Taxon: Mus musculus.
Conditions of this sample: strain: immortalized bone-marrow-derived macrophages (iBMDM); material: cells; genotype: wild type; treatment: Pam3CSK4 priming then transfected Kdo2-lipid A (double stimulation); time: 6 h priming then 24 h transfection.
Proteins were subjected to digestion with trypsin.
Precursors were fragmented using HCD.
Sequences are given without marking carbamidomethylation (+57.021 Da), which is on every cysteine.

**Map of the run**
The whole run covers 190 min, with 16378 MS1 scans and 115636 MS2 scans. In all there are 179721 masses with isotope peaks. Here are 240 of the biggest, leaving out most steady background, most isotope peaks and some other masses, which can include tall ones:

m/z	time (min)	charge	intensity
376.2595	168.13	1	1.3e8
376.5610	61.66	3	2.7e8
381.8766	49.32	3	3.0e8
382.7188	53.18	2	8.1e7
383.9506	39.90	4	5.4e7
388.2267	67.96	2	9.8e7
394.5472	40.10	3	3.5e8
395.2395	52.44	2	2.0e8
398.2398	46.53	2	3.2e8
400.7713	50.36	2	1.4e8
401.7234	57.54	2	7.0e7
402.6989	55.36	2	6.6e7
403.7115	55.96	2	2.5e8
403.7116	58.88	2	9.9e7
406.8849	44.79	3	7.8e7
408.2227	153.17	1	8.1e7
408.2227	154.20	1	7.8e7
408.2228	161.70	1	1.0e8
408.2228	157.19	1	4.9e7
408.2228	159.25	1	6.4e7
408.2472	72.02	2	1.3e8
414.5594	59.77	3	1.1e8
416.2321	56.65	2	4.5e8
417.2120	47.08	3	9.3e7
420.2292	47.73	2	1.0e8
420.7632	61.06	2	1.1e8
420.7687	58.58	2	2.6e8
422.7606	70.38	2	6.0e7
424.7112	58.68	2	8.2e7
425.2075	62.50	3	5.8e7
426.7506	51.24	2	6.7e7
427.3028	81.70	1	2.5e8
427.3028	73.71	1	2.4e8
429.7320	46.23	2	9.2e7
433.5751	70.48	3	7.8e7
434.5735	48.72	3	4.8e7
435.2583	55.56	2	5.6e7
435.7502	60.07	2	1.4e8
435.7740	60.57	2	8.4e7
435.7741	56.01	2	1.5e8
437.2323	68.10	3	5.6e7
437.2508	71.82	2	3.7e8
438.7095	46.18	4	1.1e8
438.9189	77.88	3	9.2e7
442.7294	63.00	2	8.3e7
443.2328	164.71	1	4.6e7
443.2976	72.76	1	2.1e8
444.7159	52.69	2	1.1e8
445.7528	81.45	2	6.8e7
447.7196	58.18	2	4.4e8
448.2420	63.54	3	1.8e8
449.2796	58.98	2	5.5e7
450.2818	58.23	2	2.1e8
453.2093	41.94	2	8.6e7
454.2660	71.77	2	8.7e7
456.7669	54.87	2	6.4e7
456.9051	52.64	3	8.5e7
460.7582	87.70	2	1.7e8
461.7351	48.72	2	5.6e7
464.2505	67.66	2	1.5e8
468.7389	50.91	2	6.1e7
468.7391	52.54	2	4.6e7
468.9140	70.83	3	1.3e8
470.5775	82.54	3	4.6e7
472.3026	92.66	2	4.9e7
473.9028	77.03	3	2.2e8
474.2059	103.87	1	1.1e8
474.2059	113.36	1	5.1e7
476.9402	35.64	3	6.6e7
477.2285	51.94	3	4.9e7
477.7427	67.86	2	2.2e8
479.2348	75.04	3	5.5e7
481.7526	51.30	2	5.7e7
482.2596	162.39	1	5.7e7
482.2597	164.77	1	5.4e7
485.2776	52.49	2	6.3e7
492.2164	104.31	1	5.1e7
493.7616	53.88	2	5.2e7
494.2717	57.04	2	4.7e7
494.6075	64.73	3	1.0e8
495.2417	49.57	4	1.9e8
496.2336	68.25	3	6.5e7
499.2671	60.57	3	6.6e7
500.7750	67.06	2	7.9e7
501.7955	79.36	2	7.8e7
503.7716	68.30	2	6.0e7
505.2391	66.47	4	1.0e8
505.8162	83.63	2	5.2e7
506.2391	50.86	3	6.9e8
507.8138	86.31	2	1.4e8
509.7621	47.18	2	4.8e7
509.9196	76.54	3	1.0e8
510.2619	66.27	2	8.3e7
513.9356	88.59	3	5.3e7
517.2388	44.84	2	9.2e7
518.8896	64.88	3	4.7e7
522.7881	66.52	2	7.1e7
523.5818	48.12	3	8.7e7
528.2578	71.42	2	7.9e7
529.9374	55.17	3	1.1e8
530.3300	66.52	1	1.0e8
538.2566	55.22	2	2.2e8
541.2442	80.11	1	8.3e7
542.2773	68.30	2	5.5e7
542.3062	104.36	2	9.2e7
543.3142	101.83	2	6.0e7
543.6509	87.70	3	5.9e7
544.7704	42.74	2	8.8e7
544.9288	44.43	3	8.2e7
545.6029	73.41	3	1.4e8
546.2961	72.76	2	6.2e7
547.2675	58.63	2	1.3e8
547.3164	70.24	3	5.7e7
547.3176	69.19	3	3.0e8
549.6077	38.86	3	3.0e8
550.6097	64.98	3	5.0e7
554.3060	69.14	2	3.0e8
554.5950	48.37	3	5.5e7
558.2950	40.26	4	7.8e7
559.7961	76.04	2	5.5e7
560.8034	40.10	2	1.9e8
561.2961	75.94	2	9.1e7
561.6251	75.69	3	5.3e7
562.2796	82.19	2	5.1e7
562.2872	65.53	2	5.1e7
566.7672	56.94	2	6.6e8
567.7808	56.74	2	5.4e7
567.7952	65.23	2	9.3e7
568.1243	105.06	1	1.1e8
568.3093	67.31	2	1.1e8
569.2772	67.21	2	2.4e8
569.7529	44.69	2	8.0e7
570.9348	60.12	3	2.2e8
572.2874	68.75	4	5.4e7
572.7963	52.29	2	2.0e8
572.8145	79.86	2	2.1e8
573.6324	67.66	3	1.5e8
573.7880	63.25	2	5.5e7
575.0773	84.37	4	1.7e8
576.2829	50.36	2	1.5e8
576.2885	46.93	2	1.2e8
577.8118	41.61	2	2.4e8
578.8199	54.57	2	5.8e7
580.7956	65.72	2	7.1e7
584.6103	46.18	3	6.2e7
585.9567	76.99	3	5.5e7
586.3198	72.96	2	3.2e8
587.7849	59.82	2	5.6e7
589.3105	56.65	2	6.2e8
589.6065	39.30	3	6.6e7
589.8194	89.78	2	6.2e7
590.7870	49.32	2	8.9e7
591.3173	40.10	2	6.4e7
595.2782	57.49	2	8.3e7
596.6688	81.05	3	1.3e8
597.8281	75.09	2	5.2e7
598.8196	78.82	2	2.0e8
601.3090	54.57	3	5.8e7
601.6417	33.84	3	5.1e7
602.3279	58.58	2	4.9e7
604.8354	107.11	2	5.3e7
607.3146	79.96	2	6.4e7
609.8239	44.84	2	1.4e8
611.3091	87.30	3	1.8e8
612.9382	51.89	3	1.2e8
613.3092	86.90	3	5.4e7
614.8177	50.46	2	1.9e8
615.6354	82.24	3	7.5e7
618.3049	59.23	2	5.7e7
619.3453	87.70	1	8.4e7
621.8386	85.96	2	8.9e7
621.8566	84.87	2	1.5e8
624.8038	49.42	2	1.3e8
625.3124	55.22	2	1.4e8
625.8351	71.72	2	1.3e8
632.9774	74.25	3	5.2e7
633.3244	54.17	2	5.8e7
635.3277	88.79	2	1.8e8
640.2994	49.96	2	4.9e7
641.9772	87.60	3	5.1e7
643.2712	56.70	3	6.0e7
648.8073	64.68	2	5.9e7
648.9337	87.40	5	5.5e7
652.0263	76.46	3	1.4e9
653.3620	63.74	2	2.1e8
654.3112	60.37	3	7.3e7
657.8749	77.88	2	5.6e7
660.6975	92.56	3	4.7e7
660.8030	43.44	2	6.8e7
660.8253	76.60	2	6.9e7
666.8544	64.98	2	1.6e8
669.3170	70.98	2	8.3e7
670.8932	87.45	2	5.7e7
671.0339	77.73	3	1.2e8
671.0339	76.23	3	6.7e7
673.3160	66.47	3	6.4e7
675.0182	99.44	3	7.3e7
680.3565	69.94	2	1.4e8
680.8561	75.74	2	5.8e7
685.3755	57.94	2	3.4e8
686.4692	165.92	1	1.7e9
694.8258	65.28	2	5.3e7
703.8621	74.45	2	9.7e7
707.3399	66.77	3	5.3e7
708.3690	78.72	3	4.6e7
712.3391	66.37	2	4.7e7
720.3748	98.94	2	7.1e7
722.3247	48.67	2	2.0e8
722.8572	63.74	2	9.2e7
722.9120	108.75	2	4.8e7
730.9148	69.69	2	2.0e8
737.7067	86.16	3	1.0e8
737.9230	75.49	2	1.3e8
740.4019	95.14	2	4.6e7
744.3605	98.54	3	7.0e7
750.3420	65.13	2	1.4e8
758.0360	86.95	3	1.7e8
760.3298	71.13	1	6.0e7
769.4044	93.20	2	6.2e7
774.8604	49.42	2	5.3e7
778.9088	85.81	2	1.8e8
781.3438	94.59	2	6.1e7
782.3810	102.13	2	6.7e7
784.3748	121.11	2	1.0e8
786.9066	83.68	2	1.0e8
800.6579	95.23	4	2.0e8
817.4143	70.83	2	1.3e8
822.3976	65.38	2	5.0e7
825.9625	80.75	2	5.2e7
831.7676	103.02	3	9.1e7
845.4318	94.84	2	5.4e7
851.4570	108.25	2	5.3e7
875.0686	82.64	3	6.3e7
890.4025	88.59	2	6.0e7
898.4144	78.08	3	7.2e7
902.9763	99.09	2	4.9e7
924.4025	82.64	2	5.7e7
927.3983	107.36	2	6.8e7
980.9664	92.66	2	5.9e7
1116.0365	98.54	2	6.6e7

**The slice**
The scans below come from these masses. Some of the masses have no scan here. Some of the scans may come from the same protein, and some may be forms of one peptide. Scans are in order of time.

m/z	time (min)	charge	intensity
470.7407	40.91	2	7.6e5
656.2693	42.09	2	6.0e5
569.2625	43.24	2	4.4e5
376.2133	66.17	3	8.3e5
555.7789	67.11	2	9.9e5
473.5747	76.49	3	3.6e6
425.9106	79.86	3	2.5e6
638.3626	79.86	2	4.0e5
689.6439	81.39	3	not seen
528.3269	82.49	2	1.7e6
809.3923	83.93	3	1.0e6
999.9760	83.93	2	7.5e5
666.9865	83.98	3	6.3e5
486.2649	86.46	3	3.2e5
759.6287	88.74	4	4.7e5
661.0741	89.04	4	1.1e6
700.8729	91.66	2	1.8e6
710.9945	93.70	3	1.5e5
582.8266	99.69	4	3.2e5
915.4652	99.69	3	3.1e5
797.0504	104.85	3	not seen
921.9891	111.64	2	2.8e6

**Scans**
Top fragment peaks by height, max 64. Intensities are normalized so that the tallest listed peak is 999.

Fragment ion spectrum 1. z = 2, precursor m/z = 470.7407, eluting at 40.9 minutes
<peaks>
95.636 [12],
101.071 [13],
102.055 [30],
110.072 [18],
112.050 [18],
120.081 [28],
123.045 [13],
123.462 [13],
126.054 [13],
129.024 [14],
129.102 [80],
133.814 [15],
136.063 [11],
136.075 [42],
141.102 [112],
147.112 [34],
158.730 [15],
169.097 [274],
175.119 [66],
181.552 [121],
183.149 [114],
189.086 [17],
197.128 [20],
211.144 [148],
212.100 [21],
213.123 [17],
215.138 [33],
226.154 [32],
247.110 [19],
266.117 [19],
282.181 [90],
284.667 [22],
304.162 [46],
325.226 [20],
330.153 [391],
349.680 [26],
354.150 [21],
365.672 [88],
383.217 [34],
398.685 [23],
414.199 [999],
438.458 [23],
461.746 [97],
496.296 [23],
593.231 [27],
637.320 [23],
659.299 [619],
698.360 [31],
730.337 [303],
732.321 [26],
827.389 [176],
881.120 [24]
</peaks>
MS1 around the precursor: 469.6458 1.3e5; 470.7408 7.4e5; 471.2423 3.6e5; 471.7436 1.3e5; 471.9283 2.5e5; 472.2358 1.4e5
Interpreted peaks: 102.06 (imm(E)) | 141.10 (PA-CO internal) | 169.10 (PA internal) | 175.12 (y1) | 183.15 (a2) | 211.14 (b2) | 282.18 (b3) | 304.16 (y2) | 330.15 (y5^2) | 365.67 (y6^2) | 414.20 (y7^2) | 637.32 (b6) | 659.30 (y5) | 730.34 (y6) | 827.39 (y7)
Leading candidate: IPAPEEER
Assignment confidence: confident
Runners-up: -
Source protein: Activator of 90 kDa heat shock protein ATPase homolog 1 (Ahsa1, Q8BK64)

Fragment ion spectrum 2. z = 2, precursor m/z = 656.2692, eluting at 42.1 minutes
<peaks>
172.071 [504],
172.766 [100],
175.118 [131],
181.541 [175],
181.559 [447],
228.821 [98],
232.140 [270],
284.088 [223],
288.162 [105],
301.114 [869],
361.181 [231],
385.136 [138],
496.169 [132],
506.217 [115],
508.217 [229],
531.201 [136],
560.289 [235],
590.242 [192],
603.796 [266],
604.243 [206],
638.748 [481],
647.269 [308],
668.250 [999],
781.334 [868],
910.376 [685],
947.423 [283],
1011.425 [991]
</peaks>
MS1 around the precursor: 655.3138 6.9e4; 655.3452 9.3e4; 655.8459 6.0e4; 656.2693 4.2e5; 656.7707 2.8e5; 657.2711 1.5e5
Interpreted peaks: 172.07 (b2) | 175.12 (y1) | 232.14 (y2) | 284.09 (b3-NH3) | 301.11 (b3) | 361.18 (y3) | 385.14 (b4-NH3) | 506.22 (y8^2) | 508.22 (y4) | 531.20 (b5) | 590.24 (y10-H2O^2) | 647.27 (precursor-H2O^2) | 668.25 (y5) | 781.33 (y6) | 910.38 (y7) | 947.42 (y8-CH4SO) | 1011.43 (y8)
Leading candidate: NGETELCM(ox)EGR
Assignment confidence: confident
Runners-up: -
Source protein: Activator of 90 kDa heat shock protein ATPase homolog 1 (Ahsa1, Q8BK64)

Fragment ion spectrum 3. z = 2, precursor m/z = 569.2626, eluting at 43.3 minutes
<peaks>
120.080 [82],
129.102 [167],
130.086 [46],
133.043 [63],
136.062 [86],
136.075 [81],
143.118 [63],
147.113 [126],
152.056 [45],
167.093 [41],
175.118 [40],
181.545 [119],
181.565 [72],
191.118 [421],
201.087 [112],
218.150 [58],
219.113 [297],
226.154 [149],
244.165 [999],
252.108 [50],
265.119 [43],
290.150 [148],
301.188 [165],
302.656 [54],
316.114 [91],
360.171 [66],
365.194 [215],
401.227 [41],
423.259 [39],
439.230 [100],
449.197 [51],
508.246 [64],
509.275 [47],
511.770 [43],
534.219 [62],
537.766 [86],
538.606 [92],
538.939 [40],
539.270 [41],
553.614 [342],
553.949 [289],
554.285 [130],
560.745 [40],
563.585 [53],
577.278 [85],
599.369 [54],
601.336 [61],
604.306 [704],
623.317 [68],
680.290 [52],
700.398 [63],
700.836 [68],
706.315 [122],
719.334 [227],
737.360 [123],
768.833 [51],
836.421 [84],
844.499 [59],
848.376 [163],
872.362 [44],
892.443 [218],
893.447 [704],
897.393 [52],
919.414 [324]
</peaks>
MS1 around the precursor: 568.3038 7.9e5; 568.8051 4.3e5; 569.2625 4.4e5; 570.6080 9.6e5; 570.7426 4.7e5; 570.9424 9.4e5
Interpreted peaks: 120.08 (imm(F)) | 175.12 (y1) | 191.12 (a2) | 219.11 (b2) | 290.15 (b3) | 302.66 (y6^2) | 316.11 (AED internal) | 360.17 (y7^2) | 534.22 (b5) | 560.75 (precursor-NH3^2) | 604.31 (y6) | 719.33 (y7) | 848.38 (y8) | 919.41 (y9)
Leading candidate: AFAEDPGSSTR
Assignment confidence: confident
Runners-up: -
Source protein: HEAT repeat-containing protein 1 (Heatr1, G3X9B1)

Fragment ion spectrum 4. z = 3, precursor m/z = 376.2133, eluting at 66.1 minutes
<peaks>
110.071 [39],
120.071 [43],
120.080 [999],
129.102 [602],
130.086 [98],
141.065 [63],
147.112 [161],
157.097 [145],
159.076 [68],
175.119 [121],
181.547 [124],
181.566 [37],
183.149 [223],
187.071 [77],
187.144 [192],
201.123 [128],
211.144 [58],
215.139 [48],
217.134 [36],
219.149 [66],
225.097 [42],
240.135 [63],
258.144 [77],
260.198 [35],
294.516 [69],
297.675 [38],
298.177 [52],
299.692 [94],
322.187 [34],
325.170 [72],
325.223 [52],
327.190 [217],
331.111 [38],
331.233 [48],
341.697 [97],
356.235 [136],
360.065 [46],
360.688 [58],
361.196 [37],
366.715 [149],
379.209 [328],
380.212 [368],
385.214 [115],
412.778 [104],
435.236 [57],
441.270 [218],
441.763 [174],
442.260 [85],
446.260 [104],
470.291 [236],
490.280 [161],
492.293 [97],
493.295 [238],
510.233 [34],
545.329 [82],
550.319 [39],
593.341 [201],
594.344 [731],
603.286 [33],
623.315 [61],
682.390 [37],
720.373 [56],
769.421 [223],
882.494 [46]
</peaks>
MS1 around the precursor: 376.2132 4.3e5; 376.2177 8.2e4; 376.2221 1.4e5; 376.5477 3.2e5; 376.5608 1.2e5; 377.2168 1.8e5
Interpreted peaks: 110.07 (imm(H)) | 120.08 (imm(F)) | 129.10 (y1-H2O) | 130.09 (y1-NH3) | 147.11 (y1) | 217.13 (a2) | 260.20 (y2) | 298.18 (PLS internal) | 327.19 (y9^3) | 331.23 (y3) | 341.70 (y6^2) | 385.21 (y7^2) | 435.24 (PLSH internal) | 441.76 (y8^2) | 446.26 (y4) | 490.28 (y9^2) | 545.33 (y5) | 682.39 (y6) | 769.42 (y7) | 882.49 (y8)
Leading candidate: FPLSHVDALK
Assignment confidence: confident
Runners-up: -
Source protein: Ribosomal oxygenase 2 (Riox2, Q8CD15)

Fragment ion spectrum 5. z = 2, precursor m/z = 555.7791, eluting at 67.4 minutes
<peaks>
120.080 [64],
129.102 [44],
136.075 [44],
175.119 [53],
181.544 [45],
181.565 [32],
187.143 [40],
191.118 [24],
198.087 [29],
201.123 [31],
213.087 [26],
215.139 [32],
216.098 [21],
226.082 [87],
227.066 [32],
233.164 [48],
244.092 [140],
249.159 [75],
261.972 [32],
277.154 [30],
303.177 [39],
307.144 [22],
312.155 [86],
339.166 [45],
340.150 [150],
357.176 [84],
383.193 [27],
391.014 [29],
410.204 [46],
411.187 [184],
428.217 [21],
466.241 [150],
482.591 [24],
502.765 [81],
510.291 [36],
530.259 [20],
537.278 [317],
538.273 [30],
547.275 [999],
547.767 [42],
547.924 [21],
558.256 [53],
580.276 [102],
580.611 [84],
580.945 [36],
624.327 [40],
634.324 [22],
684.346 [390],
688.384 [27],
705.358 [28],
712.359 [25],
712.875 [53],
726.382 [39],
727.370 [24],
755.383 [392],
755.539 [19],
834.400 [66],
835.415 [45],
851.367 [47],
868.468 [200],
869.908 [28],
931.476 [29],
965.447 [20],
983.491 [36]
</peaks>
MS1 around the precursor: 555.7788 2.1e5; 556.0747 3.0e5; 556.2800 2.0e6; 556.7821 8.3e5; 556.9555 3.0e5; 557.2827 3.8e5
Interpreted peaks: 129.10 (y1-H2O) | 136.08 (imm(Y)) | 249.16 (a2) | 277.15 (b2) | 307.14 (y2) | 634.32 (y5) | 705.36 (y6) | 834.40 (y7)
Leading candidate: LYEALVDCK
Assignment confidence: doubtful
Runners-up: -
Source protein: Eukaryotic translation initiation factor 3 subunit M (Eif3m, Q99JX4), if the peptide is right

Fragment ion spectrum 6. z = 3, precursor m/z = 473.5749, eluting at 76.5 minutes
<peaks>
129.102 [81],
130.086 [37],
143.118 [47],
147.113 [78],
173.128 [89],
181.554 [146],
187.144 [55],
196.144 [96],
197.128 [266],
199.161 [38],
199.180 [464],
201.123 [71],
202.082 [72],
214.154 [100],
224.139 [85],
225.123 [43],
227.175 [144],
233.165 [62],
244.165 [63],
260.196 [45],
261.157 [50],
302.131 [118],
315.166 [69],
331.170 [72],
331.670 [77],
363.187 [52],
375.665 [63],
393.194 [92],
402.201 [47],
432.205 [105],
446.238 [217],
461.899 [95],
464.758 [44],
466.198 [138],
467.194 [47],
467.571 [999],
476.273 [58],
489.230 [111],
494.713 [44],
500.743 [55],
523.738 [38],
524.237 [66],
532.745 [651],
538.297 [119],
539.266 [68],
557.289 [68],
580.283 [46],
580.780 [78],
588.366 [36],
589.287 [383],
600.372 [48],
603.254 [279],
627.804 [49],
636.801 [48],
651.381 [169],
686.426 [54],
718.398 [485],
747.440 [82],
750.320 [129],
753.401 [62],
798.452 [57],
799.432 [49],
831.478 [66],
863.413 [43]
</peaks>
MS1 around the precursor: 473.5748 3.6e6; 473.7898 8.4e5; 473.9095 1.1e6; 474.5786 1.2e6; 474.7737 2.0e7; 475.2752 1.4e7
Interpreted peaks: 129.10 (y1-H2O) | 130.09 (y1-NH3) | 147.11 (y1) | 173.13 (LS-CO internal) | 199.18 (LL-CO internal) | 201.12 (LS internal) | 202.08 (SN internal) | 214.15 (a2) | 224.14 (b2-H2O) | 225.12 (b2-NH3) | 227.18 (LL internal) | 302.13 (y5^2) | 315.17 (LSN internal) | 375.67 (y6^2) | 393.19 (y10^3) | 432.21 (y7^2) | 466.20 (y4) | 467.57 (precursor-H2O^3) | 489.23 (y8^2) | 500.74 (y9-CH4SO^2) | 523.74 (y9-H2O^2) | 524.24 (y9-NH3^2) | 532.75 (y9^2) | 538.30 (b5-H2O) | 557.29 (y10-CH4SO^2) | 580.28 (y10-H2O^2) | 580.78 (y10-NH3^2) | 589.29 (y10^2) | 603.25 (y5) | 627.80 (b11-H2O^2) | 636.80 (b11^2) | 651.38 (b6-H2O) | 750.32 (y6) | 798.45 (b7-H2O) | 799.43 (b7-NH3) | 863.41 (y7)
Leading candidate: QLLSNLFHGM(ox)DK
Assignment confidence: confident
Runners-up: -
Source protein: Eukaryotic translation initiation factor 3 subunit M (Eif3m, Q99JX4)

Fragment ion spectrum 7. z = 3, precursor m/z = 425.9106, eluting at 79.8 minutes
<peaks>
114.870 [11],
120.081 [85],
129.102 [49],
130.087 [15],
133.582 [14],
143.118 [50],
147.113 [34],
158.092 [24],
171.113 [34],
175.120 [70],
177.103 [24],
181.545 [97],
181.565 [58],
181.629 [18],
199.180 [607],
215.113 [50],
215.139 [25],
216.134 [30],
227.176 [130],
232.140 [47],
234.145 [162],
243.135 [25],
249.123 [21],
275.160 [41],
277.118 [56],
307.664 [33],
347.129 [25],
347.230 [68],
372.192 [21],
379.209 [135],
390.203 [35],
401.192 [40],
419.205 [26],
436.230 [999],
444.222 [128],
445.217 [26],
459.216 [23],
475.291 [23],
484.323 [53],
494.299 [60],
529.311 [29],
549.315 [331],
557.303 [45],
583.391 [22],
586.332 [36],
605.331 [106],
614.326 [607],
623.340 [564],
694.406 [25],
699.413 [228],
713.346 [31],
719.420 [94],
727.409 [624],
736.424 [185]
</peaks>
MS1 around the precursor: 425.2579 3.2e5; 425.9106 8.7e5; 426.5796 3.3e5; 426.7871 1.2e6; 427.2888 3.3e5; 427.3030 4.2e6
Interpreted peaks: 120.08 (imm(F)) | 143.12 (LG-CO internal) | 158.09 (y1-NH3) | 171.11 (LG internal) | 175.12 (y1) | 199.18 (LI-CO internal) | 215.11 (y2-NH3) | 215.14 (TL internal) | 227.18 (LI internal) | 232.14 (y2) | 275.16 (y5^2) | 307.66 (b6^2) | 379.21 (y3) | 419.21 (y4-NH3) | 436.23 (y4) | 444.22 (b4) | 529.31 (a5) | 549.32 (y5) | 557.30 (b5) | 586.33 (a6) | 614.33 (b6) | 699.41 (a7) | 719.42 (y7) | 727.41 (b7)
Leading candidate: RGETLGLIGFGR
Assignment confidence: confident
Runners-up: -
Source protein: C-terminal-binding protein 2 (Ctbp2, P56546)

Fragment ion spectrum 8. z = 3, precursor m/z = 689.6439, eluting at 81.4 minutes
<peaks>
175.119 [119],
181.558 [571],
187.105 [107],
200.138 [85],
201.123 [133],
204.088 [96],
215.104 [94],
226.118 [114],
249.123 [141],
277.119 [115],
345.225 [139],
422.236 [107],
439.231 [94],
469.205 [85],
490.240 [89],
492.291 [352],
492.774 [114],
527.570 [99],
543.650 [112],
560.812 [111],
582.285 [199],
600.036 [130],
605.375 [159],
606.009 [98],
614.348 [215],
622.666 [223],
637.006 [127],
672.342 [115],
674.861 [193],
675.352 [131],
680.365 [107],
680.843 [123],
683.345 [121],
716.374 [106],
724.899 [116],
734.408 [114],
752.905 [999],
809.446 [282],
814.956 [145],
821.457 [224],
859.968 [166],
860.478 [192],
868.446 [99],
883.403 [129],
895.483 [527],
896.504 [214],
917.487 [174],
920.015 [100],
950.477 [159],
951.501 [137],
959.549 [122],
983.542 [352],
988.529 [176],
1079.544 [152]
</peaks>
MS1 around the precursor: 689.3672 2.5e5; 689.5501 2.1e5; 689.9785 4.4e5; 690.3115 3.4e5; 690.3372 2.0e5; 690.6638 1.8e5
Interpreted peaks: 175.12 (y1) | 345.23 (y3) | 492.29 (y4) | 605.38 (y5) | 734.41 (y6) | 821.46 (y7) | 950.48 (y8) | 1079.54 (y9)
Leading candidate: QM(ox)HM(ox)IGEEEESEIFGLR
Assignment confidence: fairly confident
Runners-up: -
Source protein: Ribosomal oxygenase 2 (Riox2, Q8CD15)

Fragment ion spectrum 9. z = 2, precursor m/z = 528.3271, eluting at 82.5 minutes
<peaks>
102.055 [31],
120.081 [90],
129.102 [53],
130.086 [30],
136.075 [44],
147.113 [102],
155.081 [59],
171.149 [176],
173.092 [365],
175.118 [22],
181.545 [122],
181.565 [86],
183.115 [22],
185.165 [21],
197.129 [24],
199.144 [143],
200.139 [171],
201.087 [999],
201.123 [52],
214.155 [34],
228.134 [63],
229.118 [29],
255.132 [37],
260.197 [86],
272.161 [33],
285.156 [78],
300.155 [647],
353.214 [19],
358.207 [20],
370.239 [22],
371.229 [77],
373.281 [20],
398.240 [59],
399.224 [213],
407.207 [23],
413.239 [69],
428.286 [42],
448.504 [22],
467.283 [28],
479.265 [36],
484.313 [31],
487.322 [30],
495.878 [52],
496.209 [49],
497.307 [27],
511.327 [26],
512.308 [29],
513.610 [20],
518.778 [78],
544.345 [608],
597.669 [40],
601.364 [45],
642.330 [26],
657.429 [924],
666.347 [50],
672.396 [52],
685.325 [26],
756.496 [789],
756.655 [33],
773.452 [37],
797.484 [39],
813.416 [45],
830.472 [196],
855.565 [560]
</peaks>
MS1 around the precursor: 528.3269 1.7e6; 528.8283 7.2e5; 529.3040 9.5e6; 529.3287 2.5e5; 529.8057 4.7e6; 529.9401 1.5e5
Interpreted peaks: 102.06 (imm(E)) | 129.10 (y1-H2O) | 130.09 (y1-NH3) | 147.11 (y1) | 171.15 (VV-CO internal) | 173.09 (a2) | 199.14 (VV internal) | 201.09 (b2) | 201.12 (EV-CO internal) | 229.12 (EV internal) | 260.20 (y2) | 272.16 (a3) | 300.16 (b3) | 370.24 (y7-NH3^2) | 371.23 (a4) | 373.28 (y3) | 398.24 (LGNI internal) | 399.22 (b4) | 428.29 (y8^2) | 484.31 (a5) | 487.32 (y4) | 512.31 (b5) | 544.35 (y5) | 657.43 (y6) | 666.35 (b7-NH3) | 756.50 (y7) | 855.57 (y8)
Leading candidate: AEVVLGNIIK
Assignment confidence: confident
Runners-up: -
Source protein: Voltage-gated potassium channel subunit beta-2 (Kcnab2, P62482)
Likely also present: NLGTALAELR (2+, m/z 529.30): 175.12 (y1) | 228.13 (b2) | 285.16 (b3) | 601.36 (y5) | 773.45 (y7) | 830.47 (y8)

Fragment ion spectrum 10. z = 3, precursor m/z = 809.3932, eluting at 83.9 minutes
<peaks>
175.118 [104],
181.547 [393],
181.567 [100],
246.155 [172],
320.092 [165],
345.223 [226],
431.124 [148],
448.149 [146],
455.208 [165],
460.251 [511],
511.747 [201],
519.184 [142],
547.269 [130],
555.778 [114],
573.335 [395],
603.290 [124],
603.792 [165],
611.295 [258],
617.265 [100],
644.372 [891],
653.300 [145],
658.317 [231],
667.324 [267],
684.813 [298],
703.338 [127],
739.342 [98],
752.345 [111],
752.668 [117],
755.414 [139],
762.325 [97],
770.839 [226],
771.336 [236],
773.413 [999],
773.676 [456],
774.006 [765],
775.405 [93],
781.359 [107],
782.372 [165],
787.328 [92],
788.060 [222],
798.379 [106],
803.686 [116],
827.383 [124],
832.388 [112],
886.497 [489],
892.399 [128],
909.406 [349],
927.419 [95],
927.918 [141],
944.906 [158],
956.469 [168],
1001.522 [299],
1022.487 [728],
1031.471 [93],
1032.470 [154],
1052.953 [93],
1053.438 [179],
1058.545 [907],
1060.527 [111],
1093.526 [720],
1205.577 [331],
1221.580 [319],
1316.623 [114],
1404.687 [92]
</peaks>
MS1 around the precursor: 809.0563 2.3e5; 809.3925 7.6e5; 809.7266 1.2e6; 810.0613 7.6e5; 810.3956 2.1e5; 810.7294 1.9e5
Interpreted peaks: 175.12 (y1) | 246.16 (y2) | 320.09 (M(ox)GD internal) | 345.22 (y3) | 448.15 (QM(ox)GD internal) | 455.21 (b8^2) | 460.25 (y4) | 511.75 (b9^2) | 547.27 (b10^2) | 573.34 (y5) | 603.29 (y11^2) | 603.79 (y11^2 13C) | 611.30 (b11^2) | 644.37 (y6) | 658.32 (y12-H2O^2) | 667.32 (y12^2) | 684.81 (b12^2) | 762.33 (b14-NH3^2) | 770.84 (b14^2) | 771.34 (b14^2 13C) | 773.41 (y7) | 788.06 (precursor-CH4SO^3) | 827.38 (b15^2) | 886.50 (y8) | 909.41 (b8) | 927.42 (b17^2) | 927.92 (b17^2 13C) | 1001.52 (y9) | 1022.49 (b9) | 1032.47 (b19-H2O^2) | 1058.55 (y10) | 1093.53 (b10) | 1205.58 (y11) | 1221.58 (b11) | 1316.62 (y12-NH3) | 1404.69 (y13)
Leading candidate: DGETIHQQLAQM(ox)GDLEAIDVAR
Assignment confidence: confident
Runners-up: -
Source protein: ADP-ribosylhydrolase ARH1 (Adprh, P54923)

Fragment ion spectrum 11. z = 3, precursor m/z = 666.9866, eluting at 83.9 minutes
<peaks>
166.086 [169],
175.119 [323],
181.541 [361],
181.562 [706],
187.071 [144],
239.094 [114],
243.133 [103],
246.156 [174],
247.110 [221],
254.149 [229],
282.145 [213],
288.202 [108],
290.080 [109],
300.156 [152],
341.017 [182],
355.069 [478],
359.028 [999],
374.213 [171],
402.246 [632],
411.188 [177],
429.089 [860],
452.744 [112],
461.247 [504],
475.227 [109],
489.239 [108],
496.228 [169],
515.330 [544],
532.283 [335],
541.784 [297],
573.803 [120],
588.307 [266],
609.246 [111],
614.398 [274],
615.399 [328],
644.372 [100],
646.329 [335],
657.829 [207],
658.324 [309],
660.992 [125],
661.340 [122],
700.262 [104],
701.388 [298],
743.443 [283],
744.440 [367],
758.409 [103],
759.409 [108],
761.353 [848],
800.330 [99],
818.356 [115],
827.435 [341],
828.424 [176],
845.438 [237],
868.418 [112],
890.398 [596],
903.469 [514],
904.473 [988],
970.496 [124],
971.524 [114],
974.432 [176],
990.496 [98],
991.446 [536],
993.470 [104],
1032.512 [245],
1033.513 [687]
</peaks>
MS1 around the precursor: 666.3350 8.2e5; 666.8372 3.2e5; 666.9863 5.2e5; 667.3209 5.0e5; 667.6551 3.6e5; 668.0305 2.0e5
Interpreted peaks: 175.12 (y1) | 246.16 (y2) | 247.11 (b2) | 374.21 (y3) | 461.25 (y4) | 475.23 (b4) | 489.24 (M(ox)VEL internal) | 496.23 (y9^2) | 532.28 (y5) | 588.31 (b5) | 646.33 (y6) | 660.99 (precursor-H2O^3) | 701.39 (b6) | 758.41 (b7) | 761.35 (y7) | 827.44 (b8-H2O) | 845.44 (b8) | 868.42 (y16-NH3^2) | 890.40 (y8) | 974.43 (y9-NH3) | 990.50 (b9-H2O) | 991.45 (y9)
Leading candidate: VM(ox)VELLGSYTEDNASQAR
Assignment confidence: confident
Runners-up: -
Source protein: Eukaryotic translation initiation factor 3 subunit M (Eif3m, Q99JX4)
Likely also present: EGIECEVINLR (2+, m/z 666.33): 187.07 (b2) | 288.20 (y2) | 300.16 (b3) | 402.25 (y3) | 515.33 (y4) | 614.40 (y5) | 743.44 (y6) | 903.47 (y7) | 1032.51 (y8)

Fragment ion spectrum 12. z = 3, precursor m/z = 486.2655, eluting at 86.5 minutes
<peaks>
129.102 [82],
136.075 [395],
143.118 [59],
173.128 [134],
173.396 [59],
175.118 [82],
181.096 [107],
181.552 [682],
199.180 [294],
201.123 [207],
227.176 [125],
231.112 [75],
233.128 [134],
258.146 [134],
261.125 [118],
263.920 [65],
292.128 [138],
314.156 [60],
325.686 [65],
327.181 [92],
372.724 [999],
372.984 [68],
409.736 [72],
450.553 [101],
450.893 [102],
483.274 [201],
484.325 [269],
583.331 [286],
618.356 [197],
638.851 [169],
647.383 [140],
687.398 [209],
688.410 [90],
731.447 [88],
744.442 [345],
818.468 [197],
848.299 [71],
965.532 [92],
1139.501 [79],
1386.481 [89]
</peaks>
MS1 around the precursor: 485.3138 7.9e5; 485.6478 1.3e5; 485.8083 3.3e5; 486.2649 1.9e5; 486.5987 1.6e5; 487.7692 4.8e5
Interpreted peaks: 136.08 (imm(Y)) | 175.12 (y1) | 292.13 (b2) | 409.74 (y7^2) | 483.27 (y8^2) | 583.33 (y10^2) | 618.36 (y5) | 638.85 (y11-NH3^2) | 731.45 (y6) | 818.47 (y7) | 965.53 (y8)
Leading candidate: YQSLFSLSDLKR
Assignment confidence: confident
Runners-up: -
Source protein: Ribosomal oxygenase 2 (Riox2, Q8CD15)

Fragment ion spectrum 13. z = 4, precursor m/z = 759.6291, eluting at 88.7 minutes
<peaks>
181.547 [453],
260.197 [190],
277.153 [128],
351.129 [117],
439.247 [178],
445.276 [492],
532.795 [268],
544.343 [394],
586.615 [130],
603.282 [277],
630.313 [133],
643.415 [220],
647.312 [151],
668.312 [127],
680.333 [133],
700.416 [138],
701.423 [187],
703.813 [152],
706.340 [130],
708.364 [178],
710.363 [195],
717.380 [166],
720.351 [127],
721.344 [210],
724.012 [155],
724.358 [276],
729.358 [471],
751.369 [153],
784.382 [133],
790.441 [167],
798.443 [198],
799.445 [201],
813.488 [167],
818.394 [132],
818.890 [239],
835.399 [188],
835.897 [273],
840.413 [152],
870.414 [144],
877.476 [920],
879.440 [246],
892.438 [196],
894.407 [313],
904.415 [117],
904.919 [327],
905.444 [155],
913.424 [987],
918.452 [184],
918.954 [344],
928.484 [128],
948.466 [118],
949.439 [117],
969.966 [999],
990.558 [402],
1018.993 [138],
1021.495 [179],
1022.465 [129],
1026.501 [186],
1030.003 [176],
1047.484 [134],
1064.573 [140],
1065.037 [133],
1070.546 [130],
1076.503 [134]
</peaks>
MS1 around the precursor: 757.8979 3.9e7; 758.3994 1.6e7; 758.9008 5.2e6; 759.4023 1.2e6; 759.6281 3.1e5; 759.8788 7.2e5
Interpreted peaks: 260.20 (y2) | 439.25 (y8^2) | 445.28 (y4) | 544.34 (y5) | 630.31 (b11^2) | 643.42 (y6) | 720.35 (b19^3) | 724.36 (y13-H2O^2) | 729.36 (b13^2) | 790.44 (y7) | 840.41 (y15^2) | 877.48 (y8) | 990.56 (y9) | 1021.50 (y18^2)
Leading candidate: IQHSITAQDHQPTP(ox)DSCIISM(ox)VVGQLK
Assignment confidence: doubtful
Runners-up: -
Source protein: Nuclear transport factor 2 (Nutf2, P61971), if the peptide is right

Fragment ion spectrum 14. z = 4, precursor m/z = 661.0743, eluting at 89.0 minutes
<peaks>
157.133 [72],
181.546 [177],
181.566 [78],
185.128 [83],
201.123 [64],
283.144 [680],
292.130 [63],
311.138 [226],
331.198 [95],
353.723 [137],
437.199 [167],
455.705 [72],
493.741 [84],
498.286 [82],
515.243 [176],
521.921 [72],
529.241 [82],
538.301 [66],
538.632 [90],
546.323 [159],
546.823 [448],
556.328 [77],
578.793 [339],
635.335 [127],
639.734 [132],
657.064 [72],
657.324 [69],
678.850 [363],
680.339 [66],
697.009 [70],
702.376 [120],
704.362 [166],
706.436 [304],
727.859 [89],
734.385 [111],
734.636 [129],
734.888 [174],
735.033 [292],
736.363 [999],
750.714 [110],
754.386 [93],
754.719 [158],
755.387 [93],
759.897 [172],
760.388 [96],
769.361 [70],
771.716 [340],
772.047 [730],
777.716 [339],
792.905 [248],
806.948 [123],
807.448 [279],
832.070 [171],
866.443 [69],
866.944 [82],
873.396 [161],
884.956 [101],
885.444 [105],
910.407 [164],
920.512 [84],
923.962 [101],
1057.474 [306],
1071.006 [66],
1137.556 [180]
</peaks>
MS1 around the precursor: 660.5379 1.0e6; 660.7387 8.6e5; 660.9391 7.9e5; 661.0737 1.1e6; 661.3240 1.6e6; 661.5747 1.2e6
Interpreted peaks: 201.12 (y2-NH3) | 283.14 (a2) | 292.13 (YQ internal) | 311.14 (b2) | 437.20 (y7^2) | 455.71 (b7^2) | 493.74 (y8^2) | 529.24 (b8^2) | 578.79 (y10^2) | 635.34 (y11^2) | 678.85 (y12^2) | 697.01 (y18^3) | 704.36 (y13-CH4SO^2) | 727.86 (y13-NH3^2) | 735.03 (y19^3) | 736.36 (y13^2) | 777.72 (y20^3) | 792.91 (y14^2) | 832.07 (y21^3) | 866.44 (y15^2) | 866.94 (y15^2 13C) | 873.40 (y7) | 884.96 (b15^2) | 910.41 (b7) | 923.96 (y16^2) | 1057.47 (b8)
Leading candidate: FYQNNKDFIDSLGLLHEQNM(ox)AK
Assignment confidence: confident
Runners-up: -
Source protein: Eukaryotic translation initiation factor 3 subunit M (Eif3m, Q99JX4)

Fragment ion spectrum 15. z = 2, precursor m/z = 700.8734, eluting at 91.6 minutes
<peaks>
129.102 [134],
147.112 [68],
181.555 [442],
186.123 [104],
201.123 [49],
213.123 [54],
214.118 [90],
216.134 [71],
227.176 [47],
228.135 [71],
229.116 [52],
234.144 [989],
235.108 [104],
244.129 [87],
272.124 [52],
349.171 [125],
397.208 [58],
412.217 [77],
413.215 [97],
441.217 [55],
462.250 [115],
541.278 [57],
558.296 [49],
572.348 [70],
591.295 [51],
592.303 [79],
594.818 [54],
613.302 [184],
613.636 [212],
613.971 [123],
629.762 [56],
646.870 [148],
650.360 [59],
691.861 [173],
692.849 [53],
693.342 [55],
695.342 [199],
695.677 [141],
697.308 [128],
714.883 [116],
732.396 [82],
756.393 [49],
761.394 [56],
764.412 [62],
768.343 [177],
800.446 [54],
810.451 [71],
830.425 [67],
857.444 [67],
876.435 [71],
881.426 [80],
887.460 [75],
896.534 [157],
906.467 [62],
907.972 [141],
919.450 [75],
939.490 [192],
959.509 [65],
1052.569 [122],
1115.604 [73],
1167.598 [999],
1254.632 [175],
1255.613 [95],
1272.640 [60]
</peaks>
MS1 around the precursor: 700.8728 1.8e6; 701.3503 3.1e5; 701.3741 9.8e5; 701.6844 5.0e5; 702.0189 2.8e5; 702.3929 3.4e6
Interpreted peaks: 129.10 (y1-H2O) | 147.11 (y1) | 201.12 (LD-CO internal) | 213.12 (b2) | 216.13 (y2-H2O) | 228.14 (VQ internal) | 229.12 (LD internal) | 234.14 (y2) | 349.17 (y3) | 397.21 (b7-NH3^2) | 412.22 (b4) | 462.25 (y4) | 591.30 (y5) | 594.82 (y10^2) | 691.86 (precursor-H2O^2) | 810.45 (b7) | 876.44 (y7) | 939.49 (b8) | 1052.57 (b9) | 1167.60 (b10) | 1254.63 (b11)
Leading candidate: (ac)-AVQALREELDSK
Assignment confidence: confident
Runners-up: -
Source protein: Vacuolar ATPase assembly protein VMA22 (Vma22, Q8VE99)

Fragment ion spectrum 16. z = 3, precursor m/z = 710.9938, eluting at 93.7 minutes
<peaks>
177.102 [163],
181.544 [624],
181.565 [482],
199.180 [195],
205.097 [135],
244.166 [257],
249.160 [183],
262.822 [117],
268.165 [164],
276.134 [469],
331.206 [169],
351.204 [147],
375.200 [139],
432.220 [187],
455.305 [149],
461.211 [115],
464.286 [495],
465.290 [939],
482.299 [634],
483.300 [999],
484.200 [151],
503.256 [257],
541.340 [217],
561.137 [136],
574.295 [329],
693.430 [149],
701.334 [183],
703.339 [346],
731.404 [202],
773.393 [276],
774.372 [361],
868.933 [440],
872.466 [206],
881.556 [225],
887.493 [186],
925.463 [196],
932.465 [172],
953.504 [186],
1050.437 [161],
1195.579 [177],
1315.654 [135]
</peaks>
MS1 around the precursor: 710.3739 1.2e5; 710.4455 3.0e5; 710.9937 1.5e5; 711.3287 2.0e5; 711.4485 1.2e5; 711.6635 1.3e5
Interpreted peaks: 177.10 (a2) | 205.10 (b2) | 276.13 (b3) | 375.20 (b4) | 432.22 (y3) | 461.21 (y8^2) | 503.26 (y4) | 574.30 (y5) | 703.34 (y6) | 774.37 (y7) | 1050.44 (y9)
Leading candidate: GFAVLEYETAEM(ox)AEAAQER
Assignment confidence: confident
Runners-up: -
Source protein: Ribonucleoprotein PTB-binding 1 (Raver1, Q9CW46)

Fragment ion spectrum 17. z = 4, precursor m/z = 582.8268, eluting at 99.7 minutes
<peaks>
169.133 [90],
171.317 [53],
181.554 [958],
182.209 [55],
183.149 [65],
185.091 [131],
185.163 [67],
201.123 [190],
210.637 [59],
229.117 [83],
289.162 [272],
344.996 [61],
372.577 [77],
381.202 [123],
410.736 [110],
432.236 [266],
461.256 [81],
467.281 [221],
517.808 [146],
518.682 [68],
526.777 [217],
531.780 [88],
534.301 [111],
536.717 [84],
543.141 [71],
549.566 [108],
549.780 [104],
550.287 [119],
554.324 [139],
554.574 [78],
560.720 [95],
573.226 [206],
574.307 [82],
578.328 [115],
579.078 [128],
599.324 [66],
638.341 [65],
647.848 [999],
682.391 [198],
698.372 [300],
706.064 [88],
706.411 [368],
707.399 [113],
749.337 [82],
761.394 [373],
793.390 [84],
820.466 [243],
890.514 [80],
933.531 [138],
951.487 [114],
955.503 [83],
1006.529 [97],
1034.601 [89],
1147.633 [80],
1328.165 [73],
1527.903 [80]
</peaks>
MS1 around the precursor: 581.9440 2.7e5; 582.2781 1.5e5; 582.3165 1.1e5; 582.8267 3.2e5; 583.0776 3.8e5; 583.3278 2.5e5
Interpreted peaks: 185.09 (a2) | 201.12 (LS internal) | 289.16 (y2) | 381.20 (y6^2) | 410.74 (b8^2) | 432.24 (y11^3) | 467.28 (b9^2) | 517.81 (b10^2) | 534.30 (PVLSH internal) | 549.78 (y9^2) | 578.33 (precursor-H2O^4) | 599.32 (y10^2) | 647.85 (y11^2) | 682.39 (y18^3) | 698.37 (y12^2) | 706.06 (y19^3) | 707.40 (b14-NH3^2) | 761.39 (y6) | 820.47 (b8) | 1034.60 (b10)
Leading candidate: DPAGRPLLLTPVLSHPIFDNR
Assignment confidence: fairly confident
Runners-up: -
Source protein: Transcription factor p65 (Rela, Q04207)

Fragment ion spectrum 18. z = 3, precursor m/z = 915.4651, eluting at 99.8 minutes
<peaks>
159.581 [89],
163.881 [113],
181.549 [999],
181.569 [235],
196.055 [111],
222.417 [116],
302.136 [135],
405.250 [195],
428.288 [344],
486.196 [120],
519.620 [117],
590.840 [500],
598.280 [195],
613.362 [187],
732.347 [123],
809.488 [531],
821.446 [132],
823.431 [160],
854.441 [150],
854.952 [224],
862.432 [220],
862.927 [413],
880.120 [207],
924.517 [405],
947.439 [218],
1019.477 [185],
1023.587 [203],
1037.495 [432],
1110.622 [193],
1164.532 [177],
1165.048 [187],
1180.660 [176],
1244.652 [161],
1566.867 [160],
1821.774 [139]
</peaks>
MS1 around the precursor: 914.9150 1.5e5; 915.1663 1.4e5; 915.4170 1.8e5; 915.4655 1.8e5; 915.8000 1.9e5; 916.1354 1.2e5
Interpreted peaks: 302.14 (SVD internal) | 405.25 (y8^2) | 428.29 (y4) | 598.28 (PTVNGE internal) | 613.36 (y6) | 809.49 (y8) | 854.44 (y17^2) | 924.52 (y9) | 1019.48 (b9-H2O) | 1023.59 (y10) | 1037.50 (b9) | 1110.62 (y11)
Leading candidate: TEFTQGM(ox)ILPTVNGESVDPVGQPALK
Assignment confidence: fairly confident
Runners-up: -
Source protein: Activator of 90 kDa heat shock protein ATPase homolog 1 (Ahsa1, Q8BK64)

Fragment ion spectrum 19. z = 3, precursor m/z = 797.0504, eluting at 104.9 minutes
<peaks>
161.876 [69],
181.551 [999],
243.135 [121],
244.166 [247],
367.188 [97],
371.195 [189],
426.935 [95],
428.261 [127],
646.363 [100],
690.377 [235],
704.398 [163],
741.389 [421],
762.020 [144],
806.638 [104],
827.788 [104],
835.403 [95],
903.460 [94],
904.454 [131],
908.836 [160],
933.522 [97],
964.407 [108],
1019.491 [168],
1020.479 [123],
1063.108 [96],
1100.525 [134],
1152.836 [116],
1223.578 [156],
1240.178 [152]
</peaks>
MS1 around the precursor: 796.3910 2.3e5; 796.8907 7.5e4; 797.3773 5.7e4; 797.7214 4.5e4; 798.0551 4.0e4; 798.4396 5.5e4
Interpreted peaks: 371.20 (y7^2) | 428.26 (y4) | 704.40 (b7) | 741.39 (y7) | 904.45 (y8) | 1019.49 (y9) | 1223.58 (b12)
Leading candidate: LPPEPGLPDSYGFDYPTDVGPR
Assignment confidence: fairly confident
Runners-up: -
Source protein: Ribonucleoprotein PTB-binding 1 (Raver1, Q9CW46)

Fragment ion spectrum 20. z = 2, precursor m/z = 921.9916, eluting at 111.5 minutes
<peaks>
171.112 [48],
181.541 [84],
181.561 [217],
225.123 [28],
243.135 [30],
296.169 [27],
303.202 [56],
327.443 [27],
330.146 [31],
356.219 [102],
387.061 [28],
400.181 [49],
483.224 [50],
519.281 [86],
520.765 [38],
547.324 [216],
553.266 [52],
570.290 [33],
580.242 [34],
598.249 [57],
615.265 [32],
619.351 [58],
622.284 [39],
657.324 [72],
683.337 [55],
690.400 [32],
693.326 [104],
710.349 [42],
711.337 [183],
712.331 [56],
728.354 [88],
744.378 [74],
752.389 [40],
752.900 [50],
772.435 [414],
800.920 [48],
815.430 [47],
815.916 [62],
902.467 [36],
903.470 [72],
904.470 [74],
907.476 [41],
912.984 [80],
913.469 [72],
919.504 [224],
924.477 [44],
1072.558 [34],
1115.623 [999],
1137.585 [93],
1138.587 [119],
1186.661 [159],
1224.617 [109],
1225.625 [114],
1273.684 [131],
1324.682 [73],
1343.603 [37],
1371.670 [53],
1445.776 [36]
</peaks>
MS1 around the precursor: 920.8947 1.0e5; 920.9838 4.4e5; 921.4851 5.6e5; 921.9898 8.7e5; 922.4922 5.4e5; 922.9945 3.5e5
Interpreted peaks: 171.11 (b2) | 303.20 (y3) | 400.18 (LDGN internal) | 547.32 (y5) | 553.27 (b6-NH3) | 570.29 (b6) | 657.32 (b7) | 710.35 (b8-H2O) | 711.34 (b8-NH3) | 728.35 (b8) | 772.44 (y7) | 912.98 (precursor-H2O^2) | 913.47 (precursor-NH3^2) | 919.50 (y8) | 924.48 (b10) | 1115.62 (y10) | 1186.66 (y11) | 1273.68 (y12)
Leading candidate: GILDGNSAPVFPQPFGVK
Assignment confidence: fairly confident
Runners-up: -
Source protein: ADP-ribosylhydrolase ARH1 (Adprh, P54923)

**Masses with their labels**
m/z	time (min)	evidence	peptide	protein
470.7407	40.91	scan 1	IPAPEEER	Ahsa1
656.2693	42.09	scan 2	NGETELCM(ox)EGR	Ahsa1
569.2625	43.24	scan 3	AFAEDPGSSTR	Heatr1
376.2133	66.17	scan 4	FPLSHVDALK	Riox2
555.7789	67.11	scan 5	LYEALVDCK (only a guess)	Eif3m, if the peptide is right
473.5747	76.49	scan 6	QLLSNLFHGM(ox)DK	Eif3m
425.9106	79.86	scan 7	RGETLGLIGFGR	Ctbp2
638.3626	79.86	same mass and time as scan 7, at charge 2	RGETLGLIGFGR	Ctbp2
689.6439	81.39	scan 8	QM(ox)HM(ox)IGEEEESEIFGLR	Riox2
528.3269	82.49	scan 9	AEVVLGNIIK	Kcnab2
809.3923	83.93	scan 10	DGETIHQQLAQM(ox)GDLEAIDVAR	Adprh
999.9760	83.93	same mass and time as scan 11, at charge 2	VM(ox)VELLGSYTEDNASQAR	Eif3m
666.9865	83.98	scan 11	VM(ox)VELLGSYTEDNASQAR	Eif3m
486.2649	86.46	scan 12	YQSLFSLSDLKR	Riox2
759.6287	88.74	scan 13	IQHSITAQDHQPTP(ox)DSCIISM(ox)VVGQLK (only a guess)	Nutf2, if the peptide is right
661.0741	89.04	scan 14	FYQNNKDFIDSLGLLHEQNM(ox)AK	Eif3m
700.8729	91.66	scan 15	(ac)-AVQALREELDSK	Vma22
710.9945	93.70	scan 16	GFAVLEYETAEM(ox)AEAAQER	Raver1
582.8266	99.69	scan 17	DPAGRPLLLTPVLSHPIFDNR	Rela
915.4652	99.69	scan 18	TEFTQGM(ox)ILPTVNGESVDPVGQPALK	Ahsa1
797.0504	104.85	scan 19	LPPEPGLPDSYGFDYPTDVGPR	Raver1
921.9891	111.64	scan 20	GILDGNSAPVFPQPFGVK	Adprh

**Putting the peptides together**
- Scans 1, 2 and 18: 3 peptides of Activator of 90 kDa heat shock protein ATPase homolog 1 (Ahsa1, Q8BK64). These scans cover residues 157-182, 295-305 and 307-314 of its 338 residues.
- Scans 4, 8 and 12: 3 peptides of Ribosomal oxygenase 2 (Riox2, Q8CD15). These scans cover residues 77-88 and 402-428 of its 465 residues.
- Scans 6, 11 and 14: 3 peptides of Eukaryotic translation initiation factor 3 subunit M (Eif3m, Q99JX4). These scans cover residues 104-115, 184-201 and 255-276 of its 374 residues. Scan 5 may belong here too.
- Scans 10 and 20: 2 peptides of ADP-ribosylhydrolase ARH1 (Adprh, P54923). These scans cover residues 34-55 and 240-257 of its 362 residues.
- Scans 16 and 19: 2 peptides of Ribonucleoprotein PTB-binding 1 (Raver1, Q9CW46). These scans cover residues 263-281 and 583-604 of its 748 residues.